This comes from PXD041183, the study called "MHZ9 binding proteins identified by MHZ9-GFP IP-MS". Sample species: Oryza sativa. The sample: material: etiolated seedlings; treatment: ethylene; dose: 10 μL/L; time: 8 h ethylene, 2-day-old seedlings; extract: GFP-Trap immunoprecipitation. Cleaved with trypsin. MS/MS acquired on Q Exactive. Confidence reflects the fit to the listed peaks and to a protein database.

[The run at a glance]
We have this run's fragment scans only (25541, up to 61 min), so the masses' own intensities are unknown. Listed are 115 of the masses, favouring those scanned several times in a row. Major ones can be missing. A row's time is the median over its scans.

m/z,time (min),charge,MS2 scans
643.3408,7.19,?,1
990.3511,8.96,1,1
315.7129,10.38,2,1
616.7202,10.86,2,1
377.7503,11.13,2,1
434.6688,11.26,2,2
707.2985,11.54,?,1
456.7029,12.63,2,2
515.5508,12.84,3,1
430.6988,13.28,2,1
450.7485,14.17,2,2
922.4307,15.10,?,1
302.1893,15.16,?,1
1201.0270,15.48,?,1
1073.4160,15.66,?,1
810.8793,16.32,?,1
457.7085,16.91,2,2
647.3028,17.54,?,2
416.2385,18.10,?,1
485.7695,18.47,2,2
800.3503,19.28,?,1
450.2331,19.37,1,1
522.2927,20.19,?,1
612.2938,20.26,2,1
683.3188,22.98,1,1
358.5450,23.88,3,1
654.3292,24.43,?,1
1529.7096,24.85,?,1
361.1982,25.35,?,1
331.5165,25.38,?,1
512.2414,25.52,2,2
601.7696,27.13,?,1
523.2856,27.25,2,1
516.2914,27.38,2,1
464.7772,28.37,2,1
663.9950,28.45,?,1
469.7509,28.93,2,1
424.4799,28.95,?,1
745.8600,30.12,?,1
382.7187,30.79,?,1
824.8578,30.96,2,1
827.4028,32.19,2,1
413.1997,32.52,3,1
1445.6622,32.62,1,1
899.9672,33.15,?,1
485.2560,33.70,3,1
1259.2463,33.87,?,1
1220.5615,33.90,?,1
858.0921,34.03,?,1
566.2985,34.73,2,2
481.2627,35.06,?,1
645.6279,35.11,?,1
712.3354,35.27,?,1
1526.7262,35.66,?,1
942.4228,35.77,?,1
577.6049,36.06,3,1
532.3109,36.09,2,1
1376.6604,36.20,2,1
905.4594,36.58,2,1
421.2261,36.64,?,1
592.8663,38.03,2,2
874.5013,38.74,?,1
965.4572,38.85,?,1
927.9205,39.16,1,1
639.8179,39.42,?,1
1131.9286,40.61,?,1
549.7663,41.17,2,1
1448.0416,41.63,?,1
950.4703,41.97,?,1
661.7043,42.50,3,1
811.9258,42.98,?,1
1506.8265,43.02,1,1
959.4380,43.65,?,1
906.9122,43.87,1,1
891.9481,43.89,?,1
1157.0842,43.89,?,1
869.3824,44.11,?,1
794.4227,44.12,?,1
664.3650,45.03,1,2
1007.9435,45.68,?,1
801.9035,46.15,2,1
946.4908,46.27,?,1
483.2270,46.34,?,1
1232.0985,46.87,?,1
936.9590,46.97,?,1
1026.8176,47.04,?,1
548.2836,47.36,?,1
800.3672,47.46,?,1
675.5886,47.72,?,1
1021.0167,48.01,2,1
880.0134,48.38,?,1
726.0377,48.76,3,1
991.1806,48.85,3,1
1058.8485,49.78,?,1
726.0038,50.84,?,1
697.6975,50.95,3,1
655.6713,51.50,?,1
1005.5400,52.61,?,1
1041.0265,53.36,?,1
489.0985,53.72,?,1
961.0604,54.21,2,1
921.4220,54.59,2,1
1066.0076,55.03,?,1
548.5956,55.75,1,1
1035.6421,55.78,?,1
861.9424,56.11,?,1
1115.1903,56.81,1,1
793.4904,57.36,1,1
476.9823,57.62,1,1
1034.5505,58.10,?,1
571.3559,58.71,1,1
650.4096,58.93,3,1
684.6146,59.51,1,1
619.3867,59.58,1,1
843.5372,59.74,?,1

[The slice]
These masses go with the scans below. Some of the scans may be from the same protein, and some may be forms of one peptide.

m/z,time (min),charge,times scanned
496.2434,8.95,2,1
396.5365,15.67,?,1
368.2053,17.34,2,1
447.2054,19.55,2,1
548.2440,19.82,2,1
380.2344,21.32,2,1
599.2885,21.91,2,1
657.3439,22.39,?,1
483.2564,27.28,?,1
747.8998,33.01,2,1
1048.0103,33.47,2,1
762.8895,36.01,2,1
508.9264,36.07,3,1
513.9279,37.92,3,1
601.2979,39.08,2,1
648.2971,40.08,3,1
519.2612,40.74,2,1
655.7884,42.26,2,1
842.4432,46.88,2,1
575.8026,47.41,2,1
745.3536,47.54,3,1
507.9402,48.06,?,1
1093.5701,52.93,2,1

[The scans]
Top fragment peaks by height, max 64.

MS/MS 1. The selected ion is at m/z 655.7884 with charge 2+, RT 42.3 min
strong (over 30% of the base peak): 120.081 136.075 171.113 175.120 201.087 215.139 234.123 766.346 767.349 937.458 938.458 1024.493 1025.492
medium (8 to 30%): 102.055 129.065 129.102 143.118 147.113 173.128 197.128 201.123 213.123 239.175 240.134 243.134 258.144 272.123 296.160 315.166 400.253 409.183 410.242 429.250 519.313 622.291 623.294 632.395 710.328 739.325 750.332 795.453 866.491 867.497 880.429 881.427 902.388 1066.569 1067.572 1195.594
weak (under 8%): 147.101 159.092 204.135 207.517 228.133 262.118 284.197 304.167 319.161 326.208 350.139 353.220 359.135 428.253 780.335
Annotation:
120.08: F immonium
129.10: y1-H2O
136.08: Y immonium
147.11: y1
204.14: y2
234.12: a2
262.12: b2
319.16: y3
409.18: b3
739.33: y7
902.39: y8
Candidate: NFFYYDAADGK (98%)

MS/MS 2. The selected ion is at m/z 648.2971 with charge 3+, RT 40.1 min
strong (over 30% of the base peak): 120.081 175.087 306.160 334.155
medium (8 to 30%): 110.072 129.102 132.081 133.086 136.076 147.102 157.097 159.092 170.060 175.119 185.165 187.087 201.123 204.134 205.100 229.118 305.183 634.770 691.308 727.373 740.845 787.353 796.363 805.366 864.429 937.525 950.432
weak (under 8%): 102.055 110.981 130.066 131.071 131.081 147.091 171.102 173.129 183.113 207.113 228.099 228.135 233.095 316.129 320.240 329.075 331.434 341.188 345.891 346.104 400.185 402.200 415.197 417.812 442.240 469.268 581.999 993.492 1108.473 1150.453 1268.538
Annotation:
102.06: E immonium
110.07: H immonium
120.08: F immonium
129.10: y1-H2O
159.09: W immonium
201.12: internal-EV-CO
204.13: y2
229.12: internal-EV
305.18: y3
306.16: a2
316.13: internal-WE
334.16: b2
415.20: internal-WEV
442.24: y4
634.77: y11++
691.31: y12++
727.37: y7
740.85: y13++
796.36: y14-H2O++
805.37: y14++
864.43: y8
1268.54: y11
Candidate: FWEVIC(cam)DEHGIDHTGK (99%)

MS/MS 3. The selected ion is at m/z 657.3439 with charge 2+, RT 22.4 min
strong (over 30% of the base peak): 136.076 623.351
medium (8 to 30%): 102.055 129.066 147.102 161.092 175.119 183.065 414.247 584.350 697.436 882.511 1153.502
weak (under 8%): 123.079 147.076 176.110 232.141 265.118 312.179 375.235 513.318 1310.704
Annotation:
102.06: E immonium
147.08: a2
175.12: y1
414.25: y4
513.32: y5
584.35: y6
697.44: y7
882.51: y9
Candidate: SSEQGQLAVAPAR (99%)

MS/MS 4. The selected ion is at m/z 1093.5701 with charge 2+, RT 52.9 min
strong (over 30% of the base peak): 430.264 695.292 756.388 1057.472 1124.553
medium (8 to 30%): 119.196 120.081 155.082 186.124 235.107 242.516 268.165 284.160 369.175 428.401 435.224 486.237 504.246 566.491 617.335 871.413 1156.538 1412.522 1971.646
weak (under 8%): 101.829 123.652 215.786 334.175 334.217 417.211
Annotation:
120.08: F immonium
155.08: internal-PG
235.11: b2
268.17: internal-LPG
284.16: internal-PSV
334.18: b3
369.18: internal-PGVD
417.21: b4-H2O
430.26: y4
435.22: b4
504.25: b5-H2O
756.39: y7
871.41: y8
1124.55: y11
Candidate: SFVTSILNSLPGVDPNDPSVK (90%)

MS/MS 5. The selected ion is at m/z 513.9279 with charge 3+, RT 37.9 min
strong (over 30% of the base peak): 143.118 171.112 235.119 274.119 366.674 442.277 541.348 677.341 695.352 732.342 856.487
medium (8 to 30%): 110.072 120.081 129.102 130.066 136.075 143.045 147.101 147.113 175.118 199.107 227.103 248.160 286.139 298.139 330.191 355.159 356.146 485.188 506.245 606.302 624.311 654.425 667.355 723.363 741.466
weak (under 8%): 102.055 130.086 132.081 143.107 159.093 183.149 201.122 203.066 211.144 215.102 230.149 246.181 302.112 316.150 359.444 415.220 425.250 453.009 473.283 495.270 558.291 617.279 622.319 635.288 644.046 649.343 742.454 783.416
Annotation:
102.06: E immonium
110.07: H immonium
120.08: F immonium
129.10: y1-H2O
130.09: y1-NH3
147.11: y1
230.15: y2-H2O
235.12: b2
248.16: y2
330.19: b3-H2O
356.15: internal-PEE
366.67: y6++
485.19: internal-PEEE
495.27: b4
506.25: y4
558.29: internal-PLFEA
606.30: b5-H2O
617.28: y5-H2O
624.31: b5
635.29: y5
667.36: a6
677.34: b6-H2O
695.35: b6
732.34: y6
Candidate: HPLFEAIPEEETK (99%)

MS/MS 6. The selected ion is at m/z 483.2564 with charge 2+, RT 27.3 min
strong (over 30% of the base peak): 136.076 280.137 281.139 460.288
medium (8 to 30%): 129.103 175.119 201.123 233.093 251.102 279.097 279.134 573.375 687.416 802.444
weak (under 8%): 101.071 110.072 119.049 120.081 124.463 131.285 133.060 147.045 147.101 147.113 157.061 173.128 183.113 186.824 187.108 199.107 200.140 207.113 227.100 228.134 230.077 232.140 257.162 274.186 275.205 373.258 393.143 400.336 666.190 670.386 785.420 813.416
Annotation:
136.08: Y immonium
173.13: internal-IS-CO
175.12: y1
183.11: internal-IS-H2O
187.11: internal-SV
200.14: internal-NI-CO
201.12: internal-IS
228.13: internal-NI
230.08: internal-DN
251.10: a2
257.16: y2-NH3
274.19: y2
279.10: b2
373.26: y3
393.14: b3
460.29: y4
573.38: y5
670.39: y6-NH3
687.42: y6
785.42: y7-NH3
802.44: y7
Candidate: YDNISVVR (99%)

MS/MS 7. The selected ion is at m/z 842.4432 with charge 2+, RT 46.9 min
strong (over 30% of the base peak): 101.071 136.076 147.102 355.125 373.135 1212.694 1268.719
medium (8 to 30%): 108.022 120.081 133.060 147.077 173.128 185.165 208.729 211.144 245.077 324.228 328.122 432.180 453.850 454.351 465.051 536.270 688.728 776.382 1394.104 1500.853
Annotation:
101.07: Q immonium
245.08: b2
324.23: internal-PLI
355.13: b3-H2O
373.14: b3
776.38: y7
1212.69: y11
Candidate: EDQVPLIIIQDGESK (90%)

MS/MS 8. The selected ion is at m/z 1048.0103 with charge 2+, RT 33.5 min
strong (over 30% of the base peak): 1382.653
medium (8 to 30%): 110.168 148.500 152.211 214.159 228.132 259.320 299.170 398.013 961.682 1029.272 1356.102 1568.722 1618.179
Annotation:
228.13: b2
299.17: b3
1382.65: y17
1568.72: y19
Candidate: NLAVEGEPAAAAAAAGGGGEGAQR (60%)

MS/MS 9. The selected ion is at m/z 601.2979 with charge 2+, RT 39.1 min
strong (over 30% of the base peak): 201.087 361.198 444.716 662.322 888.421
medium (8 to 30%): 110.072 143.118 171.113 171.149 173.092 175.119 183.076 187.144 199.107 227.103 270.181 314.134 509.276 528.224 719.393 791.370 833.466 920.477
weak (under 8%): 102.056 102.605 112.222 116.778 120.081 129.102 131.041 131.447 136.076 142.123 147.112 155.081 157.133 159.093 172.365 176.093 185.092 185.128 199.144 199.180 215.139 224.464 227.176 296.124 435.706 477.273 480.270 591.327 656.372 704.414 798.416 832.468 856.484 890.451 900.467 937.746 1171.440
Annotation:
102.06: a1
157.13: internal-AL-CO
159.09: W immonium
173.09: a2
175.12: y1
183.08: b2-H2O
185.13: internal-AL
199.11: internal-PE-CO
201.09: b2
227.10: internal-PE
296.12: internal-PES-H2O
314.13: internal-PES
361.20: y2
435.71: y7-H2O++
444.72: y7++
662.32: y5
791.37: y6
888.42: y7
Candidate: EALPESVDWR (99%)

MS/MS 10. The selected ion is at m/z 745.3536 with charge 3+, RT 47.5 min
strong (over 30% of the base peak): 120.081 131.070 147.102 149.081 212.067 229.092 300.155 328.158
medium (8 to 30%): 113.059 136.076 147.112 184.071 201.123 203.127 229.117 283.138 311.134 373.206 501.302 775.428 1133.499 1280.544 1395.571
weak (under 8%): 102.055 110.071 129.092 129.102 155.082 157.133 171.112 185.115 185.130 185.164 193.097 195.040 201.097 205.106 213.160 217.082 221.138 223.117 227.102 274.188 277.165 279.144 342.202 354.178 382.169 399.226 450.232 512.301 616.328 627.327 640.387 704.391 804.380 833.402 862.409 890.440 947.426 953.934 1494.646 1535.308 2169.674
Annotation:
102.06: E immonium
120.08: F immonium
129.10: y1-H2O
147.11: y1
171.11: internal-VA
185.16: internal-IV-CO
201.10: a2
201.12: internal-LD-CO
212.07: b2-NH3
213.16: internal-IV
217.08: internal-TD
227.10: internal-PE
229.09: b2
229.12: internal-LD
300.16: y5-NH3++
311.13: b3-NH3
328.16: b3
342.20: internal-LDI
373.21: y3
382.17: b4-NH3
501.30: y4
616.33: y5
804.38: y14++
947.43: y8
953.93: y17++
1133.50: y10
1280.54: y11
1395.57: y12
1494.65: y13
Candidate: NNVALDIVDFGETDDDKPEK (99%)

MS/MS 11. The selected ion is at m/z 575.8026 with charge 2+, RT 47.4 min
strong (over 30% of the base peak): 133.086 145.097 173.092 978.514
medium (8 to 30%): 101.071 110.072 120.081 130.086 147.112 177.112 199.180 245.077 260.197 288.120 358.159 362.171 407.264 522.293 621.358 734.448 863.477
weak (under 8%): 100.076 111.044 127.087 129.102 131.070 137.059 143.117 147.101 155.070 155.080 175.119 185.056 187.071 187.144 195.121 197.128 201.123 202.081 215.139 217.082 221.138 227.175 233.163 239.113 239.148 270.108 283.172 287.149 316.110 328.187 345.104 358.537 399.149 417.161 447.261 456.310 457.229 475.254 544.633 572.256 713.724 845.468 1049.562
Annotation:
120.08: F immonium
129.10: y1-H2O
130.09: y1-NH3
145.10: a2
147.11: y1
155.08: b2-H2O
173.09: b2
187.07: internal-AD
217.08: internal-DE-CO
245.08: internal-DE
260.20: y2
270.11: b3-H2O
288.12: b3
328.19: internal-IVD
358.16: internal-DEI
362.17: internal-VDF
399.15: b4-H2O
407.26: y3
417.16: b4
457.23: internal-DEIV
475.25: internal-IVDF
522.29: y4
621.36: y5
734.45: y6
845.47: y7-H2O
863.48: y7
978.51: y8
1049.56: y9
Candidate: TADEIVDFIK (99%)

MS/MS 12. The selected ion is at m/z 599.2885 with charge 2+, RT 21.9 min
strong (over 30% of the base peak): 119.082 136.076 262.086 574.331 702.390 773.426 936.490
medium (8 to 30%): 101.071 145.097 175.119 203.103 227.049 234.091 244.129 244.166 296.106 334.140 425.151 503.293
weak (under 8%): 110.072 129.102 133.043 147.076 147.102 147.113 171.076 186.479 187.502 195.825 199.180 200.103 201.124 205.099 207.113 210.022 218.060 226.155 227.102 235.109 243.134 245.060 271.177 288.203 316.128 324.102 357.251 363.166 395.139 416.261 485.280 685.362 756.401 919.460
Annotation:
101.07: Q immonium
133.04: C(cam) immonium
136.08: Y immonium
175.12: y1
200.10: internal-AQ
207.11: internal-YA-CO
234.09: a2
235.11: internal-YA
262.09: b2
271.18: y2-NH3
288.20: y2
296.11: internal-C(cam)Y-CO
324.10: internal-C(cam)Y
363.17: internal-YAQ
395.14: internal-C(cam)YA
416.26: y3
425.15: b3
485.28: y4-H2O
503.29: y4
574.33: y5
685.36: y6-NH3
702.39: y6
756.40: y7-NH3
773.43: y7
919.46: y8-NH3
936.49: y8
Candidate: TC(cam)YAQASQIR (99%)

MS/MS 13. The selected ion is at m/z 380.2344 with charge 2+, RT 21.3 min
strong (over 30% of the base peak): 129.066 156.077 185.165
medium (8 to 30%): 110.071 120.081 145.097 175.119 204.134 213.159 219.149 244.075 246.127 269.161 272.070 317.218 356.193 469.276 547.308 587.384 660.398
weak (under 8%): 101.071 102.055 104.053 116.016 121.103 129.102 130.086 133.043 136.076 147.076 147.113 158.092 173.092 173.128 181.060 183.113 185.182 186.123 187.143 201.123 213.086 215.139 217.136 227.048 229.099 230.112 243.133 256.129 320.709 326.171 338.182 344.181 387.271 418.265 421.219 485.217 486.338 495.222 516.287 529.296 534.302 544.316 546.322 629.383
Annotation:
102.06: E immonium
129.10: y1-H2O
130.09: y1-NH3
147.11: y1
185.17: a2
186.12: y2-H2O
201.12: y4-NH3++
204.13: y2
213.16: b2
317.22: y3
326.17: internal-LET-H2O
344.18: internal-LET
418.27: y4
529.30: y5-H2O
547.31: y5
660.40: y6
Candidate: VLETIGK (99%)

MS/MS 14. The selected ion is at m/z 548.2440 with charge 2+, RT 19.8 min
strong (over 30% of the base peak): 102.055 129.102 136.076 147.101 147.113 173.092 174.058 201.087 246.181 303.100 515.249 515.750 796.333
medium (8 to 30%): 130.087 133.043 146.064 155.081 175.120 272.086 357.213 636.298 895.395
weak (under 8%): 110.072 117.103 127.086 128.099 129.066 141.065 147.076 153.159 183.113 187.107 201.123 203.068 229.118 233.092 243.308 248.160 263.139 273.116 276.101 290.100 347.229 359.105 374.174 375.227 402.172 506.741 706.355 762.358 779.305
Annotation:
102.06: E immonium
129.10: y1-H2O
130.09: y1-NH3
133.04: C(cam) immonium
147.11: y1
173.09: a2
201.09: b2
347.23: y3
636.30: y5
779.31: y6-NH3
796.33: y6
895.40: y7
Candidate: AEVC(cam)C(cam)ESLK (99%)

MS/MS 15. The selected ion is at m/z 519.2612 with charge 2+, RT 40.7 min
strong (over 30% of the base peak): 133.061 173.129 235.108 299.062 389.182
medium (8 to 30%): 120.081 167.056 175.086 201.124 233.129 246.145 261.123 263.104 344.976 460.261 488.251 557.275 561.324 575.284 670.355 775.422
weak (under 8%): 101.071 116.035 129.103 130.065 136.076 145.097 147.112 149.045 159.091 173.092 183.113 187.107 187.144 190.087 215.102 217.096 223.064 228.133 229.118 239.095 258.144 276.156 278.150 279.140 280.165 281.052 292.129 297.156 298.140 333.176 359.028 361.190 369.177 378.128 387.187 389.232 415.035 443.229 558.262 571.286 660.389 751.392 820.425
Annotation:
120.08: F immonium
129.10: y1-H2O
147.11: y1
235.11: a2
258.14: y2-H2O
263.10: b2
276.16: y2
378.13: b3
389.23: y3
561.32: y5
660.39: y6
775.42: y7
Candidate: DFDVTALEK (99%)

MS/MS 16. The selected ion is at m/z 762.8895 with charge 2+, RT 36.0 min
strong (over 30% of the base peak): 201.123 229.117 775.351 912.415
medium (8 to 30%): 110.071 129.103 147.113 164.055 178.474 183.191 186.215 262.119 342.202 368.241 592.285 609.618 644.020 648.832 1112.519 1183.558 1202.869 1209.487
Annotation:
110.07: H immonium
129.10: y1-H2O
147.11: y1
201.12: a2
229.12: b2
342.20: b3
592.29: y11++
648.83: y12++
775.35: y7
912.42: y8
1112.52: y10
1183.56: y11
Candidate: DLLASLHGQGEQEK (90%)

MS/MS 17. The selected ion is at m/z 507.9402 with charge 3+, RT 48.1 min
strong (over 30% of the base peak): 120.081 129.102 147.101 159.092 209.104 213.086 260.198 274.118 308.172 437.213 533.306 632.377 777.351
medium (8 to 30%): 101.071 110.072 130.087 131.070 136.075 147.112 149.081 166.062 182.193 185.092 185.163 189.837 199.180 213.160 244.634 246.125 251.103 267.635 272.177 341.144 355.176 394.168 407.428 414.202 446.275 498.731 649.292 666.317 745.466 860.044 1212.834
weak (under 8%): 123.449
Annotation:
101.07: Q immonium
110.07: H immonium
129.10: y1-H2O
130.09: y1-NH3
147.11: y1
159.09: W immonium
185.09: internal-PD-CO
185.16: internal-IV-CO
209.10: b2
213.09: internal-PD
213.16: internal-IV
246.13: internal-SW-CO
260.20: y2
267.64: b5++
274.12: internal-SW
308.17: b3
341.14: internal-PDQ
437.21: b4
446.28: y3
533.31: y4
632.38: y5
649.29: b6
745.47: y6
777.35: b7
Candidate: AHVEPDQIVSWLK (99%)

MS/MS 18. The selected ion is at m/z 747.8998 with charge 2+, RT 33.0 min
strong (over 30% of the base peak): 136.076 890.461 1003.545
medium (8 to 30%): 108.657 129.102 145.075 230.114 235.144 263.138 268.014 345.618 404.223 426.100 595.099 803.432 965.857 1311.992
Annotation:
136.08: Y immonium
230.11: internal-TQ
235.14: a2
263.14: b2
404.22: y3
803.43: y7
890.46: y8
1003.55: y9
Candidate: VYTQLSTANITQR (90%)

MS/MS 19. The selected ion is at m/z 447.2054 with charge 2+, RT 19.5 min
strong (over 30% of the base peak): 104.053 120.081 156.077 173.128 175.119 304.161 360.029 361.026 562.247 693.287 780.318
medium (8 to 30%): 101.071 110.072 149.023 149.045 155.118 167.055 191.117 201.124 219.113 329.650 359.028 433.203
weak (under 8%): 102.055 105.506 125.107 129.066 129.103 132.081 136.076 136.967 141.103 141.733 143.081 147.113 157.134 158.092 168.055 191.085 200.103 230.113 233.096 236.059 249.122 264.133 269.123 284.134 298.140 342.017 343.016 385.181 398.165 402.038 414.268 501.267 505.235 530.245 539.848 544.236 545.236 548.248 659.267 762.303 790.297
Annotation:
102.06: E immonium
104.05: M immonium
158.09: y1-NH3
173.13: a2
175.12: y1
201.12: b2
304.16: y2
433.20: y3
544.24: y4-H2O
562.25: y4
693.29: y5
762.30: y6-H2O
780.32: y6
Candidate: LSMEEER (99%)

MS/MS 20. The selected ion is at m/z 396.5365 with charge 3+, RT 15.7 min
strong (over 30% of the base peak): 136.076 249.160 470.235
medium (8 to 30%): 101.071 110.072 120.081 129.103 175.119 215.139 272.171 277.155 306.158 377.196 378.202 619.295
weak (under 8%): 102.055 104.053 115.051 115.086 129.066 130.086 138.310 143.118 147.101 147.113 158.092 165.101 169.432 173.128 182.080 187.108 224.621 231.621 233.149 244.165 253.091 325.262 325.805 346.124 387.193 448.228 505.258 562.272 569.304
Annotation:
104.05: M immonium
158.09: y1-NH3
175.12: y1
224.62: y4++
306.16: y2
377.20: y3
448.23: y4
470.24: b4
505.26: y5
562.27: y6
569.30: b5
619.30: y7
Candidate: RPTDVGGGAAMR (99%)

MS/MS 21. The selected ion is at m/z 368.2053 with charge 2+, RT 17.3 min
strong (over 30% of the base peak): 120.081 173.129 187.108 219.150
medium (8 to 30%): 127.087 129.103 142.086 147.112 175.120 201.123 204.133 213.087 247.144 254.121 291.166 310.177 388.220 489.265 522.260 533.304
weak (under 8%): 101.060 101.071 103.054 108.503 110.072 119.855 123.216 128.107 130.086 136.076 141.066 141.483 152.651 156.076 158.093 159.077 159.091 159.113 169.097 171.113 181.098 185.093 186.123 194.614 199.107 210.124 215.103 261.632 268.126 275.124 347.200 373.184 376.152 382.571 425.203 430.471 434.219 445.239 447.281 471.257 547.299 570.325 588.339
Annotation:
120.08: F immonium
129.10: y1-H2O
130.09: y1-NH3
147.11: y1
171.11: internal-TP-CO
173.13: internal-VT-CO
181.10: internal-TP-H2O
185.09: internal-PS
186.12: y2-H2O
187.11: y2-NH3
194.61: y4++
199.11: internal-TP
201.12: internal-VT
204.13: y2
219.15: a2
247.14: b2
291.17: y3
388.22: y4
445.24: b4
471.26: y5-H2O
489.27: y5
570.33: y6-H2O
588.34: y6
Candidate: FVTPSGK (99%)

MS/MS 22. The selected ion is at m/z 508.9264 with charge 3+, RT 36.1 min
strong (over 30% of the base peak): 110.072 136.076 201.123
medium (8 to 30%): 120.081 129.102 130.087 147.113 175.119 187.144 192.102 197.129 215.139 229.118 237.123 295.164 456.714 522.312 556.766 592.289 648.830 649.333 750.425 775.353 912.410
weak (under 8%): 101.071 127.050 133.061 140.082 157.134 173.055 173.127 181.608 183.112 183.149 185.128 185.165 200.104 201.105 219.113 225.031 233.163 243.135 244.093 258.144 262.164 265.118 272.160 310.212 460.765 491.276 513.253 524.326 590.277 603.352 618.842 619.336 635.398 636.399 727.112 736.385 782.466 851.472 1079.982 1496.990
Same neutral mass as scan 16, at another charge and at about the same time. Recurring here: scan 16's b2, y1, y7, y8, y11++ and y12++.
Annotation:
101.07: Q immonium
110.07: H immonium
129.10: y1-H2O
130.09: y1-NH3
147.11: y1
157.13: internal-LA-CO
185.13: internal-LA
201.12: a2
229.12: b2
258.14: y2-H2O
272.16: internal-LAS
456.71: y8++
513.25: y9++
556.77: y10++
590.28: y5
592.29: y11++
648.83: y12++
649.33: y12++ isotope
775.35: y7
912.41: y8
Candidate: DLLASLHGQGEQEK (99%)

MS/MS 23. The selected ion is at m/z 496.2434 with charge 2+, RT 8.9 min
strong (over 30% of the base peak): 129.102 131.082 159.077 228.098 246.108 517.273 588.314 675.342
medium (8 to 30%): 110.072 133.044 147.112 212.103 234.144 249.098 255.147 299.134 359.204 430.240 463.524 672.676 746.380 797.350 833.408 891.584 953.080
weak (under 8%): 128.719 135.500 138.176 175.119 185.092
Annotation:
131.08: a2
159.08: b2
175.12: y1
185.09: internal-SP
228.10: b3-H2O
246.11: b3
255.15: y2-NH3
299.13: b4-H2O
359.20: y3
430.24: y4
517.27: y5
588.31: y6
675.34: y7
746.38: y8
833.41: y9
Candidate: SASASASASPR (99%)

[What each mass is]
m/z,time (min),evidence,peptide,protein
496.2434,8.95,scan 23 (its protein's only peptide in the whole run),SASASASASPR,Os05g0346100 protein (B9FP09) (rests on one peptide)
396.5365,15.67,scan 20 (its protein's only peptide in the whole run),RPTDVGGGAAMR,RGG2 (rests on one peptide)
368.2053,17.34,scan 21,FVTPSGK,PDIL1-1
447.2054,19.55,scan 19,LSMEEER,RPN10
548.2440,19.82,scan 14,AEVC(cam)C(cam)ESLK,Ubiquitin-like 1-activating enzyme E1A (Q2R3X8)
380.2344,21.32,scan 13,VLETIGK,RPN10
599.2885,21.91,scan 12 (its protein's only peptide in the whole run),TC(cam)YAQASQIR,RPS3A (rests on one peptide)
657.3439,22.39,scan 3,SSEQGQLAVAPAR,Glutathione synthetase (A0A8J8Y3M6)
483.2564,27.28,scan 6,YDNISVVR,Os06g0236900
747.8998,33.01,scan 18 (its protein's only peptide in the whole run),VYTQLSTANITQR,"Cleavage and polyadenylation specificity factor, 73 kDa subunit, putative, expressed (Q84JJ2) (rests on one peptide)"
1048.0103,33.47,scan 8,NLAVEGEPAAAAAAAGGGGEGAQR (uncertain),"Os01g0173100 protein (A0A0P0UZA5), if the peptide is right"
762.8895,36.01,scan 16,DLLASLHGQGEQEK,RPN10
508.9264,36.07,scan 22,DLLASLHGQGEQEK,RPN10
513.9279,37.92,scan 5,HPLFEAIPEEETK,Os06g0236900
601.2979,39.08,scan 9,EALPESVDWR,Os04g0650000
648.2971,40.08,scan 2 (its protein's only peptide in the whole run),FWEVIC(cam)DEHGIDHTGK,TUBB3 (or a close relative) (rests on one peptide)
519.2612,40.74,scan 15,DFDVTALEK,PDIL1-1
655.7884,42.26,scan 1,NFFYYDAADGK,Ubiquitin-like 1-activating enzyme E1A (Q2R3X8)
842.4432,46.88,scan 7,EDQVPLIIIQDGESK,PDIL1-1
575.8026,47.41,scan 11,TADEIVDFIK,PDIL1-1
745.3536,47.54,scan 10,NNVALDIVDFGETDDDKPEK,RPN10
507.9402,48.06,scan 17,AHVEPDQIVSWLK,PDIL1-1
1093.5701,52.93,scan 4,SFVTSILNSLPGVDPNDPSVK,RPN10

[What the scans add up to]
- Scans 1 and 14: 2 peptides of Ubiquitin-like 1-activating enzyme E1A (LOC_Os11g30410, Q2R3X8). These scans cover residues 95-103 and 306-316 of its 328 residues.
- Scans 4, 10, 13, 16, 19 and 22: 5 peptides of 26S proteasome non-ATPase regulatory subunit 4 homolog (RPN10, O82143). These scans cover residues 124-130, 135-154, 232-238 and 355-389 of its 402 residues.
- Scans 5 and 6: 2 peptides of tRNA (guanine-N(7)-)-methyltransferase (Os06g0236900, Q67V78). These scans cover residues 127-134 and 210-222 of its 259 residues.
- Scans 7, 11, 15, 17 and 21: 5 peptides of Protein disulfide isomerase-like 1-1 (PDIL1-1, Q53LQ0). These scans cover residues 238-246, 331-345, 350-362, 463-469 and 478-487 of its 512 residues.